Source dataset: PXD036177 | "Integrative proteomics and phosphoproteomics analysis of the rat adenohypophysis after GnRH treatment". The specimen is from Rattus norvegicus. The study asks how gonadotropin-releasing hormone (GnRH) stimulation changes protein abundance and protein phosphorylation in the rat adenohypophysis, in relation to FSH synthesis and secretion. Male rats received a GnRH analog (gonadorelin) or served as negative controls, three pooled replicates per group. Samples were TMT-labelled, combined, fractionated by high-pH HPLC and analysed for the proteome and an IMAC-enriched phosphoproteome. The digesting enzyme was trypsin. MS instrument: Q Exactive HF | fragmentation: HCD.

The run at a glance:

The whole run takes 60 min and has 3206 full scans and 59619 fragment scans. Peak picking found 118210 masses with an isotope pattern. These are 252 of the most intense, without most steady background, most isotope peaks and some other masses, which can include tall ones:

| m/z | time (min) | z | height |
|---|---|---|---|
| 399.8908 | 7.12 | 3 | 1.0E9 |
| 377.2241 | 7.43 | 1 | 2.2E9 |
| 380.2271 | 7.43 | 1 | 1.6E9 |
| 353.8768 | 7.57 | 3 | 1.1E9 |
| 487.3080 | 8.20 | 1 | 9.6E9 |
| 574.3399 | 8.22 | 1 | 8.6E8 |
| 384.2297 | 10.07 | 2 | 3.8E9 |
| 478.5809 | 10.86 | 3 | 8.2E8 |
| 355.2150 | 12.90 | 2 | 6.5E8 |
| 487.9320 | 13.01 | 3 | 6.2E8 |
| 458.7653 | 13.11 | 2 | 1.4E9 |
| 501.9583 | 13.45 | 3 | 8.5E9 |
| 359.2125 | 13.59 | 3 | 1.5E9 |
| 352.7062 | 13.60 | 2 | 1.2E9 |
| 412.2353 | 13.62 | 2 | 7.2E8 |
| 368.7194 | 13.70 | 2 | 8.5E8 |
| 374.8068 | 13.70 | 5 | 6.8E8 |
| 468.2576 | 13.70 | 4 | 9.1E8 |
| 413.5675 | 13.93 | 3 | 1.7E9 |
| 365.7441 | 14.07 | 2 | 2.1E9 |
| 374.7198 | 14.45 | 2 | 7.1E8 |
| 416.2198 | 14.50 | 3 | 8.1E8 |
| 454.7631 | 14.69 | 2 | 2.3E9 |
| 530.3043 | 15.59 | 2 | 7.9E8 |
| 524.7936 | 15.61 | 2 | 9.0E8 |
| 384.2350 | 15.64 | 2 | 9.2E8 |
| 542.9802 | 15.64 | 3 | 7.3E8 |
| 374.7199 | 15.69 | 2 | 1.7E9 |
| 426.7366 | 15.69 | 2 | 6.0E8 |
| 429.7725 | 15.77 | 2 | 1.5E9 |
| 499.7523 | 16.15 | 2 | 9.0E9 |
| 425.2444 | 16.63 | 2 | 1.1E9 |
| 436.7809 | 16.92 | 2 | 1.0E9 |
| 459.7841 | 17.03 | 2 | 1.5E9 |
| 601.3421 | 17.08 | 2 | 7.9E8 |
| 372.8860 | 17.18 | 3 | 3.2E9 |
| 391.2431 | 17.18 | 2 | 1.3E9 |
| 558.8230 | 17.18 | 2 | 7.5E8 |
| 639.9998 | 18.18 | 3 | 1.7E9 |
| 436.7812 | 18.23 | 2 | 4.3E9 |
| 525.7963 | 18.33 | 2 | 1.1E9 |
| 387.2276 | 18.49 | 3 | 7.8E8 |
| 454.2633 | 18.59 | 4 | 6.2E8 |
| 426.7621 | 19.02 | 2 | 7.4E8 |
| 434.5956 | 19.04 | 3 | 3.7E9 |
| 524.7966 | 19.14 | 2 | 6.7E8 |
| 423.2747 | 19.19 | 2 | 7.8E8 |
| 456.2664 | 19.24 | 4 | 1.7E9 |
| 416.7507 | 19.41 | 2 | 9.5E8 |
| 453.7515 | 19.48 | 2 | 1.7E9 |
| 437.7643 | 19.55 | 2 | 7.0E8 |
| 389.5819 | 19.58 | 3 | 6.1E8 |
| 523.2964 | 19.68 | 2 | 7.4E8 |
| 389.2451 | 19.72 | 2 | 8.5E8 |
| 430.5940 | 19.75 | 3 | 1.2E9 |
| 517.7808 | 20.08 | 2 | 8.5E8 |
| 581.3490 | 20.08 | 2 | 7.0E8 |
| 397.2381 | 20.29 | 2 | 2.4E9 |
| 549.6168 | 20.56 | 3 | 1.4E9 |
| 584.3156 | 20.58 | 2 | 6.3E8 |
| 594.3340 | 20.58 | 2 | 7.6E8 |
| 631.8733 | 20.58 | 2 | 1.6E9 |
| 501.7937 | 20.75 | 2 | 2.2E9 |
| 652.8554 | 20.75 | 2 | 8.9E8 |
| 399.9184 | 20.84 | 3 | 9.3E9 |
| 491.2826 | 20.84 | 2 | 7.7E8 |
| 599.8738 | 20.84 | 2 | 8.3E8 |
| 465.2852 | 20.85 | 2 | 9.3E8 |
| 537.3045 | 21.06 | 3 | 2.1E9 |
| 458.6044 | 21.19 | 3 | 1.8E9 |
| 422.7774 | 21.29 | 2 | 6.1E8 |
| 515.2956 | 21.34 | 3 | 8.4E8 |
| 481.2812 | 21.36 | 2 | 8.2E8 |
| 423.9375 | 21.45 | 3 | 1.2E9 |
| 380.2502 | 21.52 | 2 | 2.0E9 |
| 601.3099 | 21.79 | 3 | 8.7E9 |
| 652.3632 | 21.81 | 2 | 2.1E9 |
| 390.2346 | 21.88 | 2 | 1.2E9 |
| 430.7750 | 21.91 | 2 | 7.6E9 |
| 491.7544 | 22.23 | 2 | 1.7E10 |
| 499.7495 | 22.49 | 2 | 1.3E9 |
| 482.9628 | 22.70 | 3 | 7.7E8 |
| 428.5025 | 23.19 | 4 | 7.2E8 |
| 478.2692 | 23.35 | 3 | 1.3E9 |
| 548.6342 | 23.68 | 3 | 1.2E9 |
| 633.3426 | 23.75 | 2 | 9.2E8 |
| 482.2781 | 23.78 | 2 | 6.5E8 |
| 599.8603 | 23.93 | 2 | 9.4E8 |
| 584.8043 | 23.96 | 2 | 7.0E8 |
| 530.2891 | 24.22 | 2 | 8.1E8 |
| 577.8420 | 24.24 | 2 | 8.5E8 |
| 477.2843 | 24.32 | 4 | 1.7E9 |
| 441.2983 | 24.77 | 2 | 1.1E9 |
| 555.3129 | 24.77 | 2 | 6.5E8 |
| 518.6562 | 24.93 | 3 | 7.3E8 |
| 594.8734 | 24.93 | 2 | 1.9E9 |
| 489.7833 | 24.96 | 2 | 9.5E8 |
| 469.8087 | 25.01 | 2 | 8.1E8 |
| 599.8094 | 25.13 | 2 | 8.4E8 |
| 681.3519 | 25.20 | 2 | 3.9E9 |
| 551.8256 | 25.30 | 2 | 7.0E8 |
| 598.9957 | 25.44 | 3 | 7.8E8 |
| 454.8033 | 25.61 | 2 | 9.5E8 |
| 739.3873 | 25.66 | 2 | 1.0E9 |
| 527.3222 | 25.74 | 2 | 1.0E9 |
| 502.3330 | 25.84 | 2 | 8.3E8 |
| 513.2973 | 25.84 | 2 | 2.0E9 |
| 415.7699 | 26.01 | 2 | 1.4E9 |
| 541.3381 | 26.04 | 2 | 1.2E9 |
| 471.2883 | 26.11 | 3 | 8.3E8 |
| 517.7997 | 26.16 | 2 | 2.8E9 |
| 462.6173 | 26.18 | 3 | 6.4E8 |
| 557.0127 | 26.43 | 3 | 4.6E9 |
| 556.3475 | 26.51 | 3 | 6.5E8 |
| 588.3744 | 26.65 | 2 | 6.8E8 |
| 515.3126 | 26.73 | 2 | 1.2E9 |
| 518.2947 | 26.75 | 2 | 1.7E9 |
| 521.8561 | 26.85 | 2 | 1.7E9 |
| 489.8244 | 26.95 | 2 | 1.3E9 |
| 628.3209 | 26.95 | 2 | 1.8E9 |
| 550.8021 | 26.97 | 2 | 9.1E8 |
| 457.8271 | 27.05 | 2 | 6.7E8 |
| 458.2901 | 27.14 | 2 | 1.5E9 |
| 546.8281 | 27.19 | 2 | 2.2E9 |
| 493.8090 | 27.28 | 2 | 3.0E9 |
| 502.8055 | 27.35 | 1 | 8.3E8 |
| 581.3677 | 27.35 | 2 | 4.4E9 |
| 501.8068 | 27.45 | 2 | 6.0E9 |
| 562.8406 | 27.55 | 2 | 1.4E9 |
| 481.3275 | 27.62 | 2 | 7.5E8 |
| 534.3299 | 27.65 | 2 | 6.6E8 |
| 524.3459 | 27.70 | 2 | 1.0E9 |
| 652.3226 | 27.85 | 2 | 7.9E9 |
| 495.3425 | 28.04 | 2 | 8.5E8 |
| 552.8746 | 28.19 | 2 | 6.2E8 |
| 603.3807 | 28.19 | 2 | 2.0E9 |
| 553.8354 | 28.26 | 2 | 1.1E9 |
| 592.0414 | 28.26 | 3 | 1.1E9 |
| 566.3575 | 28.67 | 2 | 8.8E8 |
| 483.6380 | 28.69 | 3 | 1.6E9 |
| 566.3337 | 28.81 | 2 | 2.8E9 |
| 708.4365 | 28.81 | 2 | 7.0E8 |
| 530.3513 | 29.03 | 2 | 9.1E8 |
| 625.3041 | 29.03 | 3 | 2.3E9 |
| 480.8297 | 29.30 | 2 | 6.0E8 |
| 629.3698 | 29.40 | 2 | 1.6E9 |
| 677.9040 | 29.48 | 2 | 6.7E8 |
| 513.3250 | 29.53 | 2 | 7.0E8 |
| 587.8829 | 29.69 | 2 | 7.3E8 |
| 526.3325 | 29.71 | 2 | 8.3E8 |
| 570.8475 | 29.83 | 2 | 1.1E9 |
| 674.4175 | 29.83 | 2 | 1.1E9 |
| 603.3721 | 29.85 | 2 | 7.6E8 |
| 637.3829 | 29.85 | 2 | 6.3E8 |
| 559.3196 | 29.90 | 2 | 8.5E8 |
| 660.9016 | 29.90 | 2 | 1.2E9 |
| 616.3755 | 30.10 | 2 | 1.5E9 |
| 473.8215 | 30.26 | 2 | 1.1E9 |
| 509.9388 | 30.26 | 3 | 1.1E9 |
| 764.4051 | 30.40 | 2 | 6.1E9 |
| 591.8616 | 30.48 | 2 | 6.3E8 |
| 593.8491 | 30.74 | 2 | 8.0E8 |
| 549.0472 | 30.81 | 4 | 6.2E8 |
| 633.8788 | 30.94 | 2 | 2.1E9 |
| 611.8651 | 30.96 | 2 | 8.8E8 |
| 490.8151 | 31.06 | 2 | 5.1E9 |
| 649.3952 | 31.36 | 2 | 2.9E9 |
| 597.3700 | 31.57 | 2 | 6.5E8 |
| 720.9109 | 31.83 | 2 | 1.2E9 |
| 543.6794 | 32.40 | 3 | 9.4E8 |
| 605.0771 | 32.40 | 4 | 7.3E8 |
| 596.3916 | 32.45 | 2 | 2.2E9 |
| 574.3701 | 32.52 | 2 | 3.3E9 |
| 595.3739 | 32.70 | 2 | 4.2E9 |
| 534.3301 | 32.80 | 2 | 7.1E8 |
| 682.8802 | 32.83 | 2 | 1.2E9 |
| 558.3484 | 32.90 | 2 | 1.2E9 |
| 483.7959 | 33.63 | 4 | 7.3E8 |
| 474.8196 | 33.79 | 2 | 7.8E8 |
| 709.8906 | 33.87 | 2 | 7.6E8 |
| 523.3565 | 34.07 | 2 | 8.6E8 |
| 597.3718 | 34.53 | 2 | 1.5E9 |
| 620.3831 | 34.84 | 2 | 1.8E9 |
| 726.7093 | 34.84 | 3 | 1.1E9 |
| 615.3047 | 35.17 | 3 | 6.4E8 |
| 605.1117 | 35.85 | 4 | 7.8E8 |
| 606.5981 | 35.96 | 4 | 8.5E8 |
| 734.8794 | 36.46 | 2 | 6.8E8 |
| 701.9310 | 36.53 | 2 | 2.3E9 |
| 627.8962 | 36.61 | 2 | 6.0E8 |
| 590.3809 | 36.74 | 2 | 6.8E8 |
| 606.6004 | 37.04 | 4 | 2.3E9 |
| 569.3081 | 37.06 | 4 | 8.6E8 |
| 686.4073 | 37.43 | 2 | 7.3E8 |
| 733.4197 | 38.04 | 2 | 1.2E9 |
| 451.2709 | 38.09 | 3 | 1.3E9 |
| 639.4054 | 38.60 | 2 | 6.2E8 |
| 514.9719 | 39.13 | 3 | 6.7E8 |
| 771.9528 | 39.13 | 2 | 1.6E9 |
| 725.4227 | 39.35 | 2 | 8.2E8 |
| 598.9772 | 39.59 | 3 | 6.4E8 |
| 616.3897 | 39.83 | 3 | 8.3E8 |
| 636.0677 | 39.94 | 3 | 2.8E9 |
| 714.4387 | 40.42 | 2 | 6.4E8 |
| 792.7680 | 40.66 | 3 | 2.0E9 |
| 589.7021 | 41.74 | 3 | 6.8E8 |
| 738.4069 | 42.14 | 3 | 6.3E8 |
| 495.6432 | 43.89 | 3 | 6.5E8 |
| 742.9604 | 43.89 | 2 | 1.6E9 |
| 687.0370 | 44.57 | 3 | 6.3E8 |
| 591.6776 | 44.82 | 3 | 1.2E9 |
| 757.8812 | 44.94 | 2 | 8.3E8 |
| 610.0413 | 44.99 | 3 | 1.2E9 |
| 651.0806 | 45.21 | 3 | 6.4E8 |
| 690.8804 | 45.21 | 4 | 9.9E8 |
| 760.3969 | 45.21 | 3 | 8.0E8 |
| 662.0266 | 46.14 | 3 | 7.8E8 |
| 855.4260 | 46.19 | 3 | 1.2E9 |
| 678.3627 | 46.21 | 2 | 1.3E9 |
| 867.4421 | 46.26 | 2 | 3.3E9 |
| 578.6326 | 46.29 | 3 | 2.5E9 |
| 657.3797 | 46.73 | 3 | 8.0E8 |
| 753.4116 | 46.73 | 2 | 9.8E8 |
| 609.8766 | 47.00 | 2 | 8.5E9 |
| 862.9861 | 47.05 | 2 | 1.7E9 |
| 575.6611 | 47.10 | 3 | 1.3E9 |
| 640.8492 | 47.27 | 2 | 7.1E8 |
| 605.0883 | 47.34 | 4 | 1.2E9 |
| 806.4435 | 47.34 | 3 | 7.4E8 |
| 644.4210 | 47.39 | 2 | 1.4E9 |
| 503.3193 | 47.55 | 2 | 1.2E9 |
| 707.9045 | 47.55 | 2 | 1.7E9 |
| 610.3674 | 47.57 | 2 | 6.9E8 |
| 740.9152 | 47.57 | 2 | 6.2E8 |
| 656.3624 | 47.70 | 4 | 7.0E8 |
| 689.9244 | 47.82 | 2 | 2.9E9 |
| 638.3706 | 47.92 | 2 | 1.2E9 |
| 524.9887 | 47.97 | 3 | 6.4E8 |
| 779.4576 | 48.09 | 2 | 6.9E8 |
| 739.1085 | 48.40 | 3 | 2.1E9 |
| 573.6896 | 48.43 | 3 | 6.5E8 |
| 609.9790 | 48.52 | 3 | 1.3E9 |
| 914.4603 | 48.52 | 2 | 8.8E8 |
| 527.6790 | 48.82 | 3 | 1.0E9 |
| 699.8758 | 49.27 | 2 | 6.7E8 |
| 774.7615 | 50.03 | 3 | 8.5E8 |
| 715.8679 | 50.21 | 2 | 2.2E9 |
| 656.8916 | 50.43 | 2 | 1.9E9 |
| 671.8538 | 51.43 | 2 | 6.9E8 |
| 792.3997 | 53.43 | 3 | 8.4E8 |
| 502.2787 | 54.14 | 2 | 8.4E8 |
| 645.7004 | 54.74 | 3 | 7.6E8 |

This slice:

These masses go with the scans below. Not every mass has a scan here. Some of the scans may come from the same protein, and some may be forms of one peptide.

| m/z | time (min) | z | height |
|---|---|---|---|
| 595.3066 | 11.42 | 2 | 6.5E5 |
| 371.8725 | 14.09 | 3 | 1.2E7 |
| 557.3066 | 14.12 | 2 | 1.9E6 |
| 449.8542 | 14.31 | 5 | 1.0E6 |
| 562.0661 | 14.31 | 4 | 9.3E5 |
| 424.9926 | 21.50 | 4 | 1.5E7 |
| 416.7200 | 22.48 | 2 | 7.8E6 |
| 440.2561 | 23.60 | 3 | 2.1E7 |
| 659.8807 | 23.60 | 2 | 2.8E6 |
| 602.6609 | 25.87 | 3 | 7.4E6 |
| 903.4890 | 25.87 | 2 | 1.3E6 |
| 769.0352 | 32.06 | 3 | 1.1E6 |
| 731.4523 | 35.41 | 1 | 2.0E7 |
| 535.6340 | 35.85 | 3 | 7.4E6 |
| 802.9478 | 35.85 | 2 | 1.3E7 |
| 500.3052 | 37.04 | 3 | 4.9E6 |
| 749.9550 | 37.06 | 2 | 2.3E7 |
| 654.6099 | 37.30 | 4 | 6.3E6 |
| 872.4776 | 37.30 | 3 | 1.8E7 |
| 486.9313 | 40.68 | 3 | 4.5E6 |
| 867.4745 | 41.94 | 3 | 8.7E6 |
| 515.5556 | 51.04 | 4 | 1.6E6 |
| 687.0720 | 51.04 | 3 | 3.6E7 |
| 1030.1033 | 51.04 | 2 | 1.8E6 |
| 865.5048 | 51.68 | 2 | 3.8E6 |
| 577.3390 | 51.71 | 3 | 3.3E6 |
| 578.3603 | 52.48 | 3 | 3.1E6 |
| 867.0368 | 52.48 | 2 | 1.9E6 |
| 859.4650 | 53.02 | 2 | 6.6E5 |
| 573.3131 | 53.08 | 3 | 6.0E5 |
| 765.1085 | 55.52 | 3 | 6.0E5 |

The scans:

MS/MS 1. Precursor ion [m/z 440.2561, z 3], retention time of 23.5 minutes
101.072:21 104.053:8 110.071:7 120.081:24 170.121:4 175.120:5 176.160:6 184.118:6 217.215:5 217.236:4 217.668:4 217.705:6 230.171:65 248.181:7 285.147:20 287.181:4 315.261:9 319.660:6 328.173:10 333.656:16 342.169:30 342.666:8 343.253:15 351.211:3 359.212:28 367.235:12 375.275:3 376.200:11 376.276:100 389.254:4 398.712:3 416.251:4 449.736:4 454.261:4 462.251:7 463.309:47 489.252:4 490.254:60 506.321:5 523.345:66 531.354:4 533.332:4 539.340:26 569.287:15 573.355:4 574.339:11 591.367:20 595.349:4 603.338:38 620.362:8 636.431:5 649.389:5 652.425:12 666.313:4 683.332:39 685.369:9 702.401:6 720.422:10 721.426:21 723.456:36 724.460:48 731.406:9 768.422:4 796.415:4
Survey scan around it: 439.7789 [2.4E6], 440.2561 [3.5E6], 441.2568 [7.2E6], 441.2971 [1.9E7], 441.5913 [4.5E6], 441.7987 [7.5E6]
Annotated peaks: 376.276 is y1+, 523.345 is y2+, 230.171 is intact tag, 683.332 is b4+, 342.169 is b4++, 120.081 is immonium F, 285.147 is b3++, 333.656 is b4-NH3++, 569.287 is b3+, 110.071 is immonium H, 184.118 is b1++, 506.321 is y2-NH3+, 636.431 is y3+, 768.422 is a5+, 796.415 is b5+, 454.261 is b2+, 398.712 is b5++
What it could be:
1) (tmt)-HSDNLFK(tmt): 0.99
From: Syndecan-2 (Sdc2, P34900)

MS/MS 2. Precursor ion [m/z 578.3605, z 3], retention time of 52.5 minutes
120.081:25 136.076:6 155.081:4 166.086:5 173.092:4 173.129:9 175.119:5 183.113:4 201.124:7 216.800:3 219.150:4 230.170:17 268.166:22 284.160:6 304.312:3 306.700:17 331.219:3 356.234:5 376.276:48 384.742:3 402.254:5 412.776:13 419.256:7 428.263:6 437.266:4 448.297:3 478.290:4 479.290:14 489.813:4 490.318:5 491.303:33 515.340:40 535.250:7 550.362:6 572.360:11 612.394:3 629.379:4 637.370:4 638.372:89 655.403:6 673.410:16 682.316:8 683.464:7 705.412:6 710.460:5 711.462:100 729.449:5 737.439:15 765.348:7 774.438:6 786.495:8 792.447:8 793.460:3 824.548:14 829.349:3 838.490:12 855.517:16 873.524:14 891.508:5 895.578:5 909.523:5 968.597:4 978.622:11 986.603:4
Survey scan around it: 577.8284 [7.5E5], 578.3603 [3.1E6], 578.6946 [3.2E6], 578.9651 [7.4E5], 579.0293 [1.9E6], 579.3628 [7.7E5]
Annotated peaks: 711.462 is b5+, 638.372 is y3+, 376.276 is y1+, 515.340 is b3+, 491.303 is y2+, 120.081 is immonium F, 230.170 is intact tag, 737.439 is y4+, 824.548 is b6+, 838.490 is y5+, 978.622 is b8-H2O+, 572.360 is precursor-H2O+++, 173.129 is int TV-CO, 683.464 is a5+, 201.124 is int TV, 891.508 is y6-H2O+, 895.578 is b7+, 402.254 is b2+, 909.523 is y6+, 173.092 is int AT, 155.081 is int AT-H2O, 183.113 is int TV-H2O, 478.290 is y11+++, 612.394 is b4+
What it could be:
1) (tmt)-ATLPVIATVFDK(tmt): 0.99
From: Regulator of MON1-CCZ1 complex (Rmc1, Q5PPI8)
Probable co-eluting peptide: (tmt)-IFTNSLM(ox)FGTSDR (3+, m/z 578.63): 175.119 is y1+, 535.250 is y5+, 682.316 is y6+, 705.412 is b4+, 792.447 is b5+, 829.349 is y7+

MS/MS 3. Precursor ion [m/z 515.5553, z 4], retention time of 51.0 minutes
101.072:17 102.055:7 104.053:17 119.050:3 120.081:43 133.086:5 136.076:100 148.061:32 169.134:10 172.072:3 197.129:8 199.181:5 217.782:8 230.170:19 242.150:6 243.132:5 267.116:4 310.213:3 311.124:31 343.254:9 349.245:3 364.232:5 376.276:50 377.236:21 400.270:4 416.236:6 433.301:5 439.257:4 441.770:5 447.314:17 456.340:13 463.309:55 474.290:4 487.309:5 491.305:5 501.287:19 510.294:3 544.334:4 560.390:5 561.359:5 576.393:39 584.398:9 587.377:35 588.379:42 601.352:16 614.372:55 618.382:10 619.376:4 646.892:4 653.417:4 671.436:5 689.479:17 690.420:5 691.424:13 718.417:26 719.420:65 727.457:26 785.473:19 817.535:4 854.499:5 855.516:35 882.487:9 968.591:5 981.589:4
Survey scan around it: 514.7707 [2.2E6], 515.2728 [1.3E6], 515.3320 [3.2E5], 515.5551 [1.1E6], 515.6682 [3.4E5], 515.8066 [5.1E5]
Annotated peaks: 376.276 is y1+, 120.081 is immonium F, 230.170 is intact tag, 785.473 is b5+, 447.314 is y2+, 101.072 is immonium Q, 601.352 is y4-NH3+, 456.340 is b2+, 618.382 is y4+, 584.398 is b3+, 343.254 is b1+, 102.055 is immonium E, 561.359 is y3+, 671.436 is b4+, 544.334 is y3-NH3+, 439.257 is int PVLE, 981.589 is b7+, 653.417 is b4-H2O+, 310.213 is int PVL, 510.294 is int PVLEA
What it could be:
1) (tmt)-LLQSNPVLEAFGNAK(tmt): 0.99
From: Unconventional myosin-Ic (Myo1c, Q63355) (or a close relative)
Probable co-eluting peptide: (tmt)-VGDIIQIISK(tmt) (3+, m/z 515.33): 463.309 is y2+, 501.287 is b3+, 576.393 is y3+, 614.372 is b4+, 689.479 is y4+, 727.457 is b5+, 817.535 is y5+, 855.516 is b6+

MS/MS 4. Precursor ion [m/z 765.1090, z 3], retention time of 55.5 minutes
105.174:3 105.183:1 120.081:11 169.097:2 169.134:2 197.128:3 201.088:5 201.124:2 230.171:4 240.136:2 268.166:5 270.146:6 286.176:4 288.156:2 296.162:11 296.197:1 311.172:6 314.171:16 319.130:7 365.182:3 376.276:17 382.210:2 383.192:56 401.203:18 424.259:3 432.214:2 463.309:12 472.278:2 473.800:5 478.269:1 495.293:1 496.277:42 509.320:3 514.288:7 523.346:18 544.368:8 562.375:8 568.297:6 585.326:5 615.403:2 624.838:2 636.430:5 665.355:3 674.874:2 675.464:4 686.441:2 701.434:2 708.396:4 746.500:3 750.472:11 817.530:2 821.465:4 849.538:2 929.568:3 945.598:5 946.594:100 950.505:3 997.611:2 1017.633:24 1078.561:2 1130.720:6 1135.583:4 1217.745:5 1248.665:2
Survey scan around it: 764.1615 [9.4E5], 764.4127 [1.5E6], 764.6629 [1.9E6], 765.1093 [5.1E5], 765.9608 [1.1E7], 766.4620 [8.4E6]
Annotated peaks: 946.594 is y7+, 376.276 is y1+, 463.309 is y2+, 562.375 is y3+, 544.368 is y3-H2O+, 473.800 is y7++, 675.464 is y4+, 230.171 is intact tag, 1135.583 is b8+, 821.465 is b5+, 950.505 is b6+, 746.500 is y5+, 929.568 is y7-NH3+, 1248.665 is b9+, 817.530 is y6+, 1078.561 is b7+
What it could be:
1) (tmt)-YDSLLEQGLVEAALVSK(tmt): 0.99
From: Nuclear receptor binding SET domain protein 2 (Nsd2, D4A9J4)

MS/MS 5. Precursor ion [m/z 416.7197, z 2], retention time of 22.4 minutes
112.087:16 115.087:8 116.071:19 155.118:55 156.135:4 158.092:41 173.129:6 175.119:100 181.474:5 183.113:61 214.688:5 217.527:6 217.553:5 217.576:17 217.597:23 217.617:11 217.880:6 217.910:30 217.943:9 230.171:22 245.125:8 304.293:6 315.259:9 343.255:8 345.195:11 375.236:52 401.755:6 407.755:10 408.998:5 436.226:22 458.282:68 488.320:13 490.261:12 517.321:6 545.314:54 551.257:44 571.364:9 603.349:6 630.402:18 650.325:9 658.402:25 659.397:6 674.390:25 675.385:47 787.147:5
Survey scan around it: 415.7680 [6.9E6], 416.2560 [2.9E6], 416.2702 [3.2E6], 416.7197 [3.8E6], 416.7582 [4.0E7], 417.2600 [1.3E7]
Annotated peaks: no ion series assigned
What it could be: not identified

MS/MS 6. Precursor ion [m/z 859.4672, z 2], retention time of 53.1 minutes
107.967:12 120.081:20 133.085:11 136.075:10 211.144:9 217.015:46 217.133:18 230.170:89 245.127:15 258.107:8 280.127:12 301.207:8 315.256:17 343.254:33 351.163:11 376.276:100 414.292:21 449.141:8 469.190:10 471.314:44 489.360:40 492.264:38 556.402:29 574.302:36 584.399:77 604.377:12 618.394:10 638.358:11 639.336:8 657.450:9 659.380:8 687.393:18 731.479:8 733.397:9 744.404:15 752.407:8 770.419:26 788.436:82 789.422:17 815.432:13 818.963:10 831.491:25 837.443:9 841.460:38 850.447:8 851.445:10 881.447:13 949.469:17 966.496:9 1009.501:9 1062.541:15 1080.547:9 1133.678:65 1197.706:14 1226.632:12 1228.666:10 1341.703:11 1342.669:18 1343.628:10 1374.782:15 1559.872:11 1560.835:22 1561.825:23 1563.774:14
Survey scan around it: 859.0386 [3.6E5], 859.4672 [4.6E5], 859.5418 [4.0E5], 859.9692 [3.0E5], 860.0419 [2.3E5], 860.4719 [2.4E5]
Annotated peaks: 376.276 is y1+, 230.170 is intact tag, 492.264 is b2+, 120.081 is immonium F, 1342.669 is b9+, 949.469 is y6-NH3+, 1062.541 is b7-H2O+, 881.447 is b5+, 1226.632 is y8+, 1341.703 is y9+, 638.358 is y3+, 1009.501 is b6+, 966.496 is y6+, 1080.547 is b7+, 850.447 is precursor-H2O++, 639.336 is b3+, 752.407 is b4+
What it could be:
1) (tmt)-FN(deam)FLEQAFDK(tmt): 0.99
From: Potassium channel tetramerization domain containing 12 (Kctd12, A0A8I5Y7I2)

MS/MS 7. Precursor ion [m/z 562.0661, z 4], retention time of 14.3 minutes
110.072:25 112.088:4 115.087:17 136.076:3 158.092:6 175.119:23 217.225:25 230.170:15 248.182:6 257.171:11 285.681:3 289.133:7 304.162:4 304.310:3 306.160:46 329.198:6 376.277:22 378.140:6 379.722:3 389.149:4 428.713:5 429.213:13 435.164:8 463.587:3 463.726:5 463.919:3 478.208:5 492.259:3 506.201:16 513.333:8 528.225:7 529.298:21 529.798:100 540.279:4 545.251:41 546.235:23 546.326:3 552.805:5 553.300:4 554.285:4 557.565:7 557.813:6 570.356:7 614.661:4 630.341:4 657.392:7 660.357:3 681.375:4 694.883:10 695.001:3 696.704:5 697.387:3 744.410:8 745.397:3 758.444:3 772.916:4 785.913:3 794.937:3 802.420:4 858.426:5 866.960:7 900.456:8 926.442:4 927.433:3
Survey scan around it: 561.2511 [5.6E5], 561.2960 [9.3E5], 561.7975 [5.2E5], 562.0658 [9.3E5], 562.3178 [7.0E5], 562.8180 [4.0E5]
Annotated peaks: 110.072 is immonium H, 376.277 is y1+, 230.170 is intact tag, 257.171 is y2++, 694.883 is b7++, 744.410 is b8++, 513.333 is y2+, 866.960 is b11++, 657.392 is y4+, 570.356 is y3+, 557.565 is precursor-H2O++++, 557.813 is precursor-NH3++++, 329.198 is y4++, 112.088 is immonium R-NH3, 285.681 is y3++, 794.937 is b9++, 463.919 is b7+++ iso1, 379.722 is y5++, 758.444 is y5+, 463.587 is b7+++
What it could be:
1) (tmt)-K(tmt)REEEEEVTSGHK(tmt): 0.99
From: RCG36843 (Naa16, A6HTY9)

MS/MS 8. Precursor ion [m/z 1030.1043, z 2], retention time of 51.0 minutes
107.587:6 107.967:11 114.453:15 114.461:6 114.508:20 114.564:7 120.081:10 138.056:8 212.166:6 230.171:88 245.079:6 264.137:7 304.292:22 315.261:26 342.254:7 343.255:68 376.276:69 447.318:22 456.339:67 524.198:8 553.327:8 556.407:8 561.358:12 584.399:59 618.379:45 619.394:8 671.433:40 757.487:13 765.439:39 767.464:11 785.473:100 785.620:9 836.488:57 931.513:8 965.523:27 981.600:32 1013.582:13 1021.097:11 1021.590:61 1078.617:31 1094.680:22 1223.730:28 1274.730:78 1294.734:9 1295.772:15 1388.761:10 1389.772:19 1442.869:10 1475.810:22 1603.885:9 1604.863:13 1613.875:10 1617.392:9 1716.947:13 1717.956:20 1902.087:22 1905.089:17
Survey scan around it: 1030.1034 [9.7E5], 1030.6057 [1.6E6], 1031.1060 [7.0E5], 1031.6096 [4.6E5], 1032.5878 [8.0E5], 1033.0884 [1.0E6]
Same neutral mass as scan 3, in a different charge state and at about the same time. Recurring here: scan 3's b3+, b4+, b5+, b7+, y1+, y2+, y3+ and y4+.
Annotated peaks: 785.473 is b5+, 230.171 is intact tag, 1274.730 is y10+, 376.276 is y1+, 343.255 is b1+, 456.339 is b2+, 1021.590 is precursor-NH3++, 584.399 is b3+, 836.488 is y6+, 618.379 is y4+, 671.433 is b4+, 765.439 is y5+, 981.600 is b7+, 1078.617 is y8+, 1223.730 is b9+, 965.523 is y7+, 315.261 is a1+, 447.318 is y2+, 1475.810 is y12+, 1094.680 is b8+, 1717.956 is y14+ iso1, 1716.947 is y14+, 561.358 is y3+, 1021.097 is precursor-H2O++, 767.464 is b5-H2O+, 120.081 is immonium F, 1388.761 is y11+, 1294.734 is b10+, 1603.885 is y13+, 556.407 is a3+
What it could be:
1) (tmt)-LLQSNPVLEAFGNAK(tmt): 0.99
From: Unconventional myosin-Ic (Myo1c, Q63355) (or a close relative)

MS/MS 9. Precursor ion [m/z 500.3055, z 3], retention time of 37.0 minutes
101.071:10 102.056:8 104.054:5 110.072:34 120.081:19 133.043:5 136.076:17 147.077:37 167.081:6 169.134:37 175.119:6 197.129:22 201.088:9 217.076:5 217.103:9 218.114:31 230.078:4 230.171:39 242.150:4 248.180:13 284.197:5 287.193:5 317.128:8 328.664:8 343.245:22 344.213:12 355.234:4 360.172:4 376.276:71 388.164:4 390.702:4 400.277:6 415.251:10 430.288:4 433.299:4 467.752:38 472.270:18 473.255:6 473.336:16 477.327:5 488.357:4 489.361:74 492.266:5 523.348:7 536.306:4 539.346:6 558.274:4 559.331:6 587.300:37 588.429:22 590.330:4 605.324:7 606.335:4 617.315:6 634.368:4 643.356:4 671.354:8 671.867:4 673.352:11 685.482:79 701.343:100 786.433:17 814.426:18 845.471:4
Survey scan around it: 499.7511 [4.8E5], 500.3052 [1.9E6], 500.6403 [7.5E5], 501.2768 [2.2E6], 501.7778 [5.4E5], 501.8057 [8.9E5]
Annotated peaks: 701.343 is b5+, 685.482 is y4+, 489.361 is y2+, 376.276 is y1+, 230.171 is intact tag, 587.300 is b4+, 169.134 is int PV-CO, 197.129 is int PV, 588.429 is y3+, 343.245 is y4++, 472.270 is b3+, 814.426 is b6+, 786.433 is a6+, 344.213 is b2+, 673.352 is a5+, 101.071 is immonium Q, 287.193 is b1+, 230.078 is int DN
What it could be:
1) (tmt)-GGQDNIPVLK(tmt): 0.99
From: Sodium/potassium-transporting ATPase subunit alpha-3 (Atp1a3, P06687)

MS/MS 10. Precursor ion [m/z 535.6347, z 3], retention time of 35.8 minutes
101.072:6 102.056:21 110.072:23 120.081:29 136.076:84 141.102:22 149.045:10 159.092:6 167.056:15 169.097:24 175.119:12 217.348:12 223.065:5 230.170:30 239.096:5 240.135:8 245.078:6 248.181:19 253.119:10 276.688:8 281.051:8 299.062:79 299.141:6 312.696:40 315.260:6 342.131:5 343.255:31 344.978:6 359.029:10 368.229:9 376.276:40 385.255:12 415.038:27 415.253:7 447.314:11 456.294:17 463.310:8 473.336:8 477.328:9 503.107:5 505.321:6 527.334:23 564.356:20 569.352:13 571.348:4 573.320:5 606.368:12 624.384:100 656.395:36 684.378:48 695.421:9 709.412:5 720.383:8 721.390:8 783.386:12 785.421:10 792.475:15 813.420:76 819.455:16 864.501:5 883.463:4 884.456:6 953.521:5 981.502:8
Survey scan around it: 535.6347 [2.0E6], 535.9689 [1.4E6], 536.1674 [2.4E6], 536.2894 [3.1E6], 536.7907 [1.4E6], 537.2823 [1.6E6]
Annotated peaks: 624.384 is y6+, 813.420 is b5+, 684.378 is b4+, 312.696 is y6++, 343.255 is b1+, 230.170 is intact tag, 527.334 is y5+, 102.056 is immonium E, 456.294 is y4+, 792.475 is y8+, 569.352 is b3+, 385.255 is y3+, 175.119 is y1+, 785.421 is a5+, 368.229 is y3-NH3+, 695.421 is y7+, 240.135 is int APA, 315.260 is a1+, 342.131 is int PED
What it could be:
1) (tmt)-LPEDEPAPAAPLR: 0.99
From: Glutathione hydrolase 7 (Ggt7, Q99MZ4)

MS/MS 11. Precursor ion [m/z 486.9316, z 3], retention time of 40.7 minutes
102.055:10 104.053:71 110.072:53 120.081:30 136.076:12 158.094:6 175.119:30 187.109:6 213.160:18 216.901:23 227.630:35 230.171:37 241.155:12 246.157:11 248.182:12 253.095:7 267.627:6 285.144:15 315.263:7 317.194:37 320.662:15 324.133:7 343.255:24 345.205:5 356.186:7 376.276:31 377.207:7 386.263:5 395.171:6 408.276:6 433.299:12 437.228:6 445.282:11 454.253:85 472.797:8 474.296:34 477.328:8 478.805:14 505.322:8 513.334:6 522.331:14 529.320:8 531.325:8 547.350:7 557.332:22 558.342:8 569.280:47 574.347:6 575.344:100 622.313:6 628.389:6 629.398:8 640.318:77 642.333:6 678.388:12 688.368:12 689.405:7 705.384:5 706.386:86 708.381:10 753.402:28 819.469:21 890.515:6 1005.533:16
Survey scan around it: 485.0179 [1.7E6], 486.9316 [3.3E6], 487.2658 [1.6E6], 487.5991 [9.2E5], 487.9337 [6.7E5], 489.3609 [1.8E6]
Annotated peaks: 575.344 is b3+, 706.386 is b4+, 454.253 is y4+, 640.318 is y6+, 104.053 is immonium M, 110.072 is immonium H, 569.280 is y5+, 230.171 is intact tag, 317.194 is y3+, 227.630 is y4++, 474.296 is b2+, 175.119 is y1+, 753.402 is y7+, 343.255 is b1+, 557.332 is b3-H2O+, 819.469 is b5+, 1005.533 is b7+, 285.144 is y5++, 320.662 is y6++, 678.388 is a4+, 688.368 is b4-H2O+, 246.157 is y2+, 253.095 is int DH, 324.133 is int ADH, 547.350 is a3+, 377.207 is y7++, 315.263 is a1+, 395.171 is int ADHA, 158.094 is y1-NH3+, 622.313 is y6-H2O+, 437.228 is y4-NH3+
What it could be:
1) (tmt)-IMTMLADHAAR: 0.99
From: Exportin-1 (Xpo1, Q80U96)

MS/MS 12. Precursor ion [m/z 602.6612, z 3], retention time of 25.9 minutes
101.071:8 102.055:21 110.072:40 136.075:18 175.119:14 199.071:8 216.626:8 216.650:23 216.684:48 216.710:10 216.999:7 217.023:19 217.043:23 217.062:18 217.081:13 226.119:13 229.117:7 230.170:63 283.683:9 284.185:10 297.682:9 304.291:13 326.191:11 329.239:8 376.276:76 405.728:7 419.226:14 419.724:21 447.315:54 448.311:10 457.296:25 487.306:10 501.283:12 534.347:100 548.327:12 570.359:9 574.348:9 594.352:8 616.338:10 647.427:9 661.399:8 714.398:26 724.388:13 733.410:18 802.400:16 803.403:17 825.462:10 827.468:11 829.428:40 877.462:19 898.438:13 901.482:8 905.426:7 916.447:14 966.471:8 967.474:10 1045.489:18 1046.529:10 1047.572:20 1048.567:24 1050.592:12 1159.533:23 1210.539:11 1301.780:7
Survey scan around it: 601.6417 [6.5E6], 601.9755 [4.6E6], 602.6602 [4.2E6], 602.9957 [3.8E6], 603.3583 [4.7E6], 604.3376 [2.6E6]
Annotated peaks: 534.347 is y3+, 376.276 is y1+, 230.170 is intact tag, 447.315 is y2+, 829.428 is b5+, 714.398 is b4+, 1159.533 is b8+, 102.055 is immonium E, 1045.489 is b7+, 916.447 is b6+, 898.438 is b6-H2O+, 647.427 is y4+, 101.071 is immonium Q
What it could be:
1) (tmt)-QQDIDSENLSAK(tmt): 0.99
From: RCG36843 (Naa16, A6HTY9)
Probable co-eluting peptide: (tmt)-IGGHGGEYGEEALQR (3+, m/z 601.31): 175.119 is y1+, 457.296 is b3+, 594.352 is b4+, 616.338 is y5+, 802.400 is y7+

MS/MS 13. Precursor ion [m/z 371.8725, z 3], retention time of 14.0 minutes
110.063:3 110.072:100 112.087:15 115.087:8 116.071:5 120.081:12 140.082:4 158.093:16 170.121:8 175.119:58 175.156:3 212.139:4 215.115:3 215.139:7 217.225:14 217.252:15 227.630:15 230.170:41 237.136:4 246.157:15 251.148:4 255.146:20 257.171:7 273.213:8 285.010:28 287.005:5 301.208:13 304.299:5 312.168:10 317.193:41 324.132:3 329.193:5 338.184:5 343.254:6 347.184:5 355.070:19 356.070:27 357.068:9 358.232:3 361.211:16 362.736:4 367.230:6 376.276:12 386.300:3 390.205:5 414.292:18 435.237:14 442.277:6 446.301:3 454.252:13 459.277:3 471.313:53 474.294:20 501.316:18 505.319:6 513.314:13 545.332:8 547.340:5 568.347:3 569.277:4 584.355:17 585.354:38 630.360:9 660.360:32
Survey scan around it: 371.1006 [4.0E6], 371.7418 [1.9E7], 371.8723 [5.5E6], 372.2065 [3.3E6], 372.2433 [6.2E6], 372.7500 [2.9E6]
Relative to scan 11, this peptide measures about 345.18 Da lighter. Shared peaks include that scan's y1+, y2+, y3+, y4+, y4++ and y5+. Shifted by that mass: scan 11's b4+ to 361.211 (b1+ here), b5+ to 474.294 (b2+ here), b7+ to 660.360 (b4+ here).
Annotated peaks: 110.072 is immonium H, 175.119 is y1+, 230.170 is intact tag, 317.193 is y3+, 660.360 is b4+, 474.294 is b2+, 158.093 is y1-NH3+, 361.211 is b1+, 246.157 is y2+, 112.087 is immonium R-NH3, 227.630 is y4++, 454.252 is y4+, 545.332 is b3+, 390.205 is b5-H2O++, 569.277 is y5+, 446.301 is a2+, 324.132 is int ADH
What it could be:
1) (tmt)-MLADHAAR: 0.99
From: Exportin-1 (Xpo1, Q80U96)

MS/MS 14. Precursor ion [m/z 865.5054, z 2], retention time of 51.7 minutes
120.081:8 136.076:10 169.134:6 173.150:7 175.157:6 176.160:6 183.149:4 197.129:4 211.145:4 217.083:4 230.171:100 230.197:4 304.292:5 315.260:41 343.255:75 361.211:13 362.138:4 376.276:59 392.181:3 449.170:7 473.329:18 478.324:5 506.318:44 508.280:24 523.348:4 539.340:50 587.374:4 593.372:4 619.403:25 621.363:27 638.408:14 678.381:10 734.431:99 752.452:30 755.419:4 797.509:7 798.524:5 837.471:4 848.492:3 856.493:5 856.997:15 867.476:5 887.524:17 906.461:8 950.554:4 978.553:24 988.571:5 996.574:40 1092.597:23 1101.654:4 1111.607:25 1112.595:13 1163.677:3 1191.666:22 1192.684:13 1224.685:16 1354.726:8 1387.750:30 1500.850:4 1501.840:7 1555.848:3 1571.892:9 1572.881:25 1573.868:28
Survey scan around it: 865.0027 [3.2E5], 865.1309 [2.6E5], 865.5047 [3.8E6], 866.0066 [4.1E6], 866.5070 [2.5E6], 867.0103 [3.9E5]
Annotated peaks: 230.171 is intact tag, 734.431 is b4+, 343.255 is b1+, 376.276 is y1+, 539.340 is y2+, 506.318 is b2+, 315.260 is a1+, 996.574 is y6+, 752.452 is y4+, 1387.750 is y9+, 619.403 is b3+, 1111.607 is y7+, 978.553 is b6+, 1092.597 is b7+, 1191.666 is b8+, 1224.685 is y8+, 856.997 is precursor-NH3++, 638.408 is y3+, 136.076 is immonium Y, 1354.726 is b9+, 478.324 is a2+, 856.493 is precursor-H2O++, 950.554 is a6+, 392.181 is int YLD, 1163.677 is a8+
What it could be:
1) (tmt)-IYLDMLNVYK(tmt): 0.99
From: Exportin-1 (Xpo1, Q80U96)

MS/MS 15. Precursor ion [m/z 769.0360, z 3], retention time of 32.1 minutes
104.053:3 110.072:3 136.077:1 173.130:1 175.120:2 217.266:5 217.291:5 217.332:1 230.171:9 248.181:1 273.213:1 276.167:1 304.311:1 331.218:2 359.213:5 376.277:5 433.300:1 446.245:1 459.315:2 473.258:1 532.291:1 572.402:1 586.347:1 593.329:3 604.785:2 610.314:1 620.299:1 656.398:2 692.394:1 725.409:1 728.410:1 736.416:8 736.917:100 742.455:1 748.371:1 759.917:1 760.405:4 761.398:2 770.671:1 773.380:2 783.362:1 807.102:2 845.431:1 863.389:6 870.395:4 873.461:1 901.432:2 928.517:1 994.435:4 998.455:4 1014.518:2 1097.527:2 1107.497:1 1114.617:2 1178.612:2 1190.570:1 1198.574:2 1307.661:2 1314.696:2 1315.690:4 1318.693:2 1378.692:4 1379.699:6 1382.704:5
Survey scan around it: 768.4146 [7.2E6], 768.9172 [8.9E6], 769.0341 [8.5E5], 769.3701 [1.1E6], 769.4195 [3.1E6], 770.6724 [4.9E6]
Annotated peaks: 230.171 is intact tag, 863.389 is b6+, 998.455 is y8+, 994.435 is b7+, 870.395 is y7+, 104.053 is immonium M, 1097.527 is y9+, 175.120 is y1+, 1198.574 is y10+, 1307.661 is b10+, 532.291 is b3+, 276.167 is y2+, 620.299 is y5+, 783.362 is y6+, 1190.570 is b9-H2O+, 1107.497 is b8+, 136.077 is immonium Y, 748.371 is b5+
What it could be:
1) (tmt)-SSQSEDMLTVQSYNTETR: 0.99
From: Kelch-like protein 42 (Klhl42, D4A9Z3)

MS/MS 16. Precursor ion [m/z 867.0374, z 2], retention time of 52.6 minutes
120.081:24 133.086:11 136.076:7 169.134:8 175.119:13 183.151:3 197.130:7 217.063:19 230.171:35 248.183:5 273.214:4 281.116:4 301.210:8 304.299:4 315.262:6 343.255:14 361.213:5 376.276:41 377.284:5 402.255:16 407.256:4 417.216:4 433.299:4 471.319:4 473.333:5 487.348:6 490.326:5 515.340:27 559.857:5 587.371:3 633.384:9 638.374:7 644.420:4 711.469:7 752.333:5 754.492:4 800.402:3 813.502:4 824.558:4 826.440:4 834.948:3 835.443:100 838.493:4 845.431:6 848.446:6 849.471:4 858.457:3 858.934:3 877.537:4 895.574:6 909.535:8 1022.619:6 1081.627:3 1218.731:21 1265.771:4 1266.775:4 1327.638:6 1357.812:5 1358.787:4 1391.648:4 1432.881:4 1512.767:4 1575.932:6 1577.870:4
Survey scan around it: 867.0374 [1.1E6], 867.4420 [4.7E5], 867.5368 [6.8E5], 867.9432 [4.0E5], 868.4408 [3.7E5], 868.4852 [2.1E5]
The same neutral mass as scan 2, at another charge and at about the same time. Recurring here: scan 2's b3+, b5+, b6+, b7+, y1+, y3+, y5+ and y6+.
Annotated peaks: 376.276 is y1+, 230.171 is intact tag, 515.340 is b3+, 120.081 is immonium F, 1218.731 is y9+, 402.255 is b2+, 909.535 is y6+, 301.210 is b1+, 638.374 is y3+, 711.469 is b5+, 1022.619 is y7+, 487.348 is a3+, 895.574 is b7+, 1357.812 is b11+, 1432.881 is y11+, 824.558 is b6+, 838.493 is y5+, 273.214 is a1+
What it could be:
1) (tmt)-ATLPVIATVFDK(tmt): 0.99
From: Regulator of MON1-CCZ1 complex (Rmc1, Q5PPI8)

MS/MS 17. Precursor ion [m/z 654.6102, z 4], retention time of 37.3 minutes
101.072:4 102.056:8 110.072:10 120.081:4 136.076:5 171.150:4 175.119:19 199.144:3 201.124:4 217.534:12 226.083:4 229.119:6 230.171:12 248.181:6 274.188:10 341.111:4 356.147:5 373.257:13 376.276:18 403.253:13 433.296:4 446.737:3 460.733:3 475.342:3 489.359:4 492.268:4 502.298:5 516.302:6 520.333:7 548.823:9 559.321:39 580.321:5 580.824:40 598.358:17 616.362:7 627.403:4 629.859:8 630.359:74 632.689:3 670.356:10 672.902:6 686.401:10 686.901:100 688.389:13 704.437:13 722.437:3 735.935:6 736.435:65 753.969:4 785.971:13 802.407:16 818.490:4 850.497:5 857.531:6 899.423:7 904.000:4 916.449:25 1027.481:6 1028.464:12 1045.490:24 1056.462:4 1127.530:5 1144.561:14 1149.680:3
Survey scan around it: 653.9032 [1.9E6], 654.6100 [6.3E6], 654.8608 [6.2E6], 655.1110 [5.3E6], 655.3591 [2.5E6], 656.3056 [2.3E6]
Annotated peaks: 686.901 is b8++, 630.359 is b7++, 736.435 is b9++, 580.824 is b6++, 559.321 is y5+, 916.449 is y8+, 1045.490 is y9+, 175.119 is y1+, 802.407 is y7+, 1144.561 is y10+, 785.971 is b10++, 403.253 is b3++, 373.257 is y3+, 1028.464 is y9-NH3+, 230.171 is intact tag, 670.356 is y6-NH3+, 274.188 is y2+, 102.056 is immonium E, 899.423 is y8-NH3+, 229.119 is int EV, 1027.481 is y9-H2O+, 516.302 is b5++, 502.298 is y4+, 850.497 is b11++, 1127.530 is y10-NH3+, 356.147 is int PEE, 201.124 is int EV-CO, 101.072 is immonium Q, 171.150 is int VV-CO, 199.144 is int VV
What it could be:
1) (tmt)-M(ox)AK(tmt)PEEVLVVENDQGEVVR: 0.99
From: Exportin-1 (Xpo1, Q80U96)

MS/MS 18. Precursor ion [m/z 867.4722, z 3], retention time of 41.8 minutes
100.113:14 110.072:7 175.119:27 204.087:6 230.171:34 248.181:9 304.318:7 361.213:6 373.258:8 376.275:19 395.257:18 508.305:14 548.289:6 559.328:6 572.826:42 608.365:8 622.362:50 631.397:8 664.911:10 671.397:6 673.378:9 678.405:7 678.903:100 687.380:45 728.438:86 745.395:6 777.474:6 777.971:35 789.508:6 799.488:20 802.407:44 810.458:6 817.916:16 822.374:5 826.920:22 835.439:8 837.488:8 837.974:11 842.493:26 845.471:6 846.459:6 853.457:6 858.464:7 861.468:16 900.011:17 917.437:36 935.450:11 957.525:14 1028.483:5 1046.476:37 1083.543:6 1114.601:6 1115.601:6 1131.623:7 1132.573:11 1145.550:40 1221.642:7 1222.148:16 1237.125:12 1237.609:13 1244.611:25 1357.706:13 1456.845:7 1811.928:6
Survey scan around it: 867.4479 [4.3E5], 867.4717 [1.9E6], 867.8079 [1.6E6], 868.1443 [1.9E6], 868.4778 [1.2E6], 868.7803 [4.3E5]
Compared with scan 17, this peptide measures about 15.02 Da lighter. Shared peaks include scan 17's y1+, y3+, y5+ and y7+.
Annotated peaks: 678.903 is b8++, 728.438 is b9++, 622.362 is b7++, 687.380 is y6+, 802.407 is y7+, 572.826 is b6++, 1145.550 is y10+, 1046.476 is y9+, 917.437 is y8+, 777.971 is b10++, 230.171 is intact tag, 175.119 is y1+, 842.493 is b11++, 1244.611 is y11+, 395.257 is b3++, 900.011 is b12++, 861.468 is precursor-H2O+++, 957.525 is b13++, 508.305 is b5++, 1357.706 is y12+, 373.258 is y3+, 361.213 is b1+, 1811.928 is y16+, 559.328 is y5+, 789.508 is b3+, 1028.483 is y9-H2O+
What it could be:
1) (tmt)-MAK(tmt)PEEVLVVEN(deam)DQGEVVR: 0.99
From: Exportin-1 (Xpo1, Q80U96)

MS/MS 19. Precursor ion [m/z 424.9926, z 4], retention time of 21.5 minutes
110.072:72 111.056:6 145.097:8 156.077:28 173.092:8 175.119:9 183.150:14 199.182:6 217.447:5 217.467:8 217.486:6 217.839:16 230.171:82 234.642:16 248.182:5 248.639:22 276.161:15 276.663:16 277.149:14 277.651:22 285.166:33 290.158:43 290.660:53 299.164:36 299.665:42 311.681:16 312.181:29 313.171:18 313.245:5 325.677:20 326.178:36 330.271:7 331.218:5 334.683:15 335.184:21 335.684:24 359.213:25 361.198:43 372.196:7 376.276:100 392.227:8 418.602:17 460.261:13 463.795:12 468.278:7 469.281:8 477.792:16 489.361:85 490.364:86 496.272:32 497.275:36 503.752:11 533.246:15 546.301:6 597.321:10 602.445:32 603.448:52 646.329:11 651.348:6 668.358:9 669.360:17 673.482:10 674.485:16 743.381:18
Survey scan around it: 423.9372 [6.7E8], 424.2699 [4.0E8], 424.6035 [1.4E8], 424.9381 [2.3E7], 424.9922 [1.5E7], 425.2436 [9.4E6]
Annotated peaks: 230.171 is intact tag, 110.072 is immonium H, 290.158 is b3-H2O++, 361.198 is y2+, 299.164 is b3++, 359.213 is b1+, 743.381 is y6+, 477.792 is b4++, 533.246 is y4+, 460.261 is b2+, 646.329 is y5+, 597.321 is b3+, 175.119 is y1+, 469.281 is b4-NH3++, 372.196 is y6++, 331.218 is a1+
What it could be:
1) (tmt)-ETHK(tmt)PLGDWR: 0.90
From: Multifunctional fusion protein (Aldh4a1, B4F768)

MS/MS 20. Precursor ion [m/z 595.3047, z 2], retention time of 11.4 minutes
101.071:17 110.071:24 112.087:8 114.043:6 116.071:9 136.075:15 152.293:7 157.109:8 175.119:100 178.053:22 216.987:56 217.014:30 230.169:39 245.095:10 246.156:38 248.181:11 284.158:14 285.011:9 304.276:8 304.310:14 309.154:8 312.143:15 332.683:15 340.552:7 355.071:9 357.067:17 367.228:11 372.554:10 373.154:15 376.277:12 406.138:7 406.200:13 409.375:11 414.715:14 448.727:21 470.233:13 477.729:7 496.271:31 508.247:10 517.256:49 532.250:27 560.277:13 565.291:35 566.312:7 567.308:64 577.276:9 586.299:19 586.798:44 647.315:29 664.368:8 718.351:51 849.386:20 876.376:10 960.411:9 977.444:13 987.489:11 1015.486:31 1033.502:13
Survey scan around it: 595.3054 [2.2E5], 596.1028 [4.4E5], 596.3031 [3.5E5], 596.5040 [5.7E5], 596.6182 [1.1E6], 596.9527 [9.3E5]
Annotated peaks: no ion series assigned
What it could be: none found

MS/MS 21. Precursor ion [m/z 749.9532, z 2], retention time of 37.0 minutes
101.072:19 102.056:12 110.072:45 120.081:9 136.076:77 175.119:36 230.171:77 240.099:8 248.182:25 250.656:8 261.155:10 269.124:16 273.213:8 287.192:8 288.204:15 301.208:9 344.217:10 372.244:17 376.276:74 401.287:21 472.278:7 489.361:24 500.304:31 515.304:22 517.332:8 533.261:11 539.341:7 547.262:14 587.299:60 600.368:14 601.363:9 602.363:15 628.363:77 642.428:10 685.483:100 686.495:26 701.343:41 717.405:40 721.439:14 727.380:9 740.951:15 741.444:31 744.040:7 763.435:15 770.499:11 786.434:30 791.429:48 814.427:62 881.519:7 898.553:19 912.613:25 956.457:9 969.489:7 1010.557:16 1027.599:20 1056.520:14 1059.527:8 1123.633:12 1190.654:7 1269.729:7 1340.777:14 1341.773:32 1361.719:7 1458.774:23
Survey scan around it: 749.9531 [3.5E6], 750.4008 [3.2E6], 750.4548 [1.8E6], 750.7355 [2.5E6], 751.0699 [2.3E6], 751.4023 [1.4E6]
Same neutral mass as scan 9, at another charge and at about the same time. Shared peaks include that scan's b1+, b2+, b4+, b5+, b6+, y1+, y2+ and y4+.
Annotated peaks: 685.483 is y4+, 230.171 is intact tag, 376.276 is y1+, 814.427 is b6+, 587.299 is b4+, 701.343 is b5+, 741.444 is precursor-NH3++, 786.434 is a6+, 912.613 is y6+, 489.361 is y2+, 101.072 is immonium Q, 1010.557 is b8+, 740.951 is precursor-H2O++, 1123.633 is b9+, 344.217 is b2+, 287.192 is b1+
What it could be:
1) (tmt)-GGQDNIPVLK(tmt): 0.99
From: Sodium/potassium-transporting ATPase subunit alpha-3 (Atp1a3, P06687)

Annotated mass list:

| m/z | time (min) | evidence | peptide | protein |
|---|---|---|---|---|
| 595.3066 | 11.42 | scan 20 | unassigned | - |
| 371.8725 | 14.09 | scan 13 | (tmt)-MLADHAAR | Xpo1 |
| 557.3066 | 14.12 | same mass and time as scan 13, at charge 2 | (tmt)-MLADHAAR | Xpo1 |
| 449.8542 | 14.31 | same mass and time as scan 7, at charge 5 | (tmt)-K(tmt)REEEEEVTSGHK(tmt) | Naa16 |
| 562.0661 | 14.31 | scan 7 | (tmt)-K(tmt)REEEEEVTSGHK(tmt) | Naa16 |
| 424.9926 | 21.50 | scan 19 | (tmt)-ETHK(tmt)PLGDWR | Aldh4a1 |
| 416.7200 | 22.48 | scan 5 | unassigned | - |
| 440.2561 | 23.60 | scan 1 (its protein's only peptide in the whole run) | (tmt)-HSDNLFK(tmt) | Sdc2 (rests on one peptide) |
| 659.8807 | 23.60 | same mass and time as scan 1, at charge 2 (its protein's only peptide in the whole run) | (tmt)-HSDNLFK(tmt) | Sdc2 (rests on one peptide) |
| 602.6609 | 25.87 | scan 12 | (tmt)-QQDIDSENLSAK(tmt) | Naa16 |
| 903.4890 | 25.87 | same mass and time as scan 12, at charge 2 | (tmt)-QQDIDSENLSAK(tmt) | Naa16 |
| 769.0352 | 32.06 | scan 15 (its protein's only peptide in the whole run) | (tmt)-SSQSEDMLTVQSYNTETR | Klhl42 (rests on one peptide) |
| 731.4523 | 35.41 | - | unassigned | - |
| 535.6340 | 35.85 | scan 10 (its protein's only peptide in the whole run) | (tmt)-LPEDEPAPAAPLR | Ggt7 (rests on one peptide) |
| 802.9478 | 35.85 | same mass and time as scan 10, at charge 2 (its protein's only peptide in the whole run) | (tmt)-LPEDEPAPAAPLR | Ggt7 (rests on one peptide) |
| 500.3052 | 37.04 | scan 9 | (tmt)-GGQDNIPVLK(tmt) | Atp1a3 |
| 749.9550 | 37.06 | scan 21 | (tmt)-GGQDNIPVLK(tmt) | Atp1a3 |
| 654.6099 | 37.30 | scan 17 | (tmt)-M(ox)AK(tmt)PEEVLVVENDQGEVVR | Xpo1 |
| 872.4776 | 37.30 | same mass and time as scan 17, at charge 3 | (tmt)-M(ox)AK(tmt)PEEVLVVENDQGEVVR | Xpo1 |
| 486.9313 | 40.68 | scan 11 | (tmt)-IMTMLADHAAR | Xpo1 |
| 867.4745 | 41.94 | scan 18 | (tmt)-MAK(tmt)PEEVLVVEN(deam)DQGEVVR | Xpo1 |
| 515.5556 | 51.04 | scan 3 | (tmt)-LLQSNPVLEAFGNAK(tmt) | Myo1c (or a close relative) |
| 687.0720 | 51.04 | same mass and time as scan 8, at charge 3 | (tmt)-LLQSNPVLEAFGNAK(tmt) | Myo1c (or a close relative) |
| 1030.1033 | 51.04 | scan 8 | (tmt)-LLQSNPVLEAFGNAK(tmt) | Myo1c (or a close relative) |
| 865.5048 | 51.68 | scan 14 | (tmt)-IYLDMLNVYK(tmt) | Xpo1 |
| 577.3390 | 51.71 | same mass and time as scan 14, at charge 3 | (tmt)-IYLDMLNVYK(tmt) | Xpo1 |
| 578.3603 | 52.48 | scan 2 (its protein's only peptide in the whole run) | (tmt)-ATLPVIATVFDK(tmt) | Rmc1 (rests on one peptide) |
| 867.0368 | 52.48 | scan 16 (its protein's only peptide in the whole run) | (tmt)-ATLPVIATVFDK(tmt) | Rmc1 (rests on one peptide) |
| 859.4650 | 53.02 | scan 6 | (tmt)-FN(deam)FLEQAFDK(tmt) | Kctd12 |
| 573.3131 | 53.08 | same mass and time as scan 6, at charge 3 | (tmt)-FN(deam)FLEQAFDK(tmt) | Kctd12 |
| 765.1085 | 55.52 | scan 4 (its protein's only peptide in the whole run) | (tmt)-YDSLLEQGLVEAALVSK(tmt) | Nsd2 (rests on one peptide) |

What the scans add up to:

- Scans 7 and 12: 2 peptides of RCG36843 (Naa16, A6HTY9). These scans cover residues 579-590 and 627-639 of its 864 residues.
- Scans 11, 13, 14, 17 and 18: 4 peptides of Exportin-1 (Xpo1, Q80U96). These scans cover residues 4-14, 424-442 and 713-722 of its 1071 residues.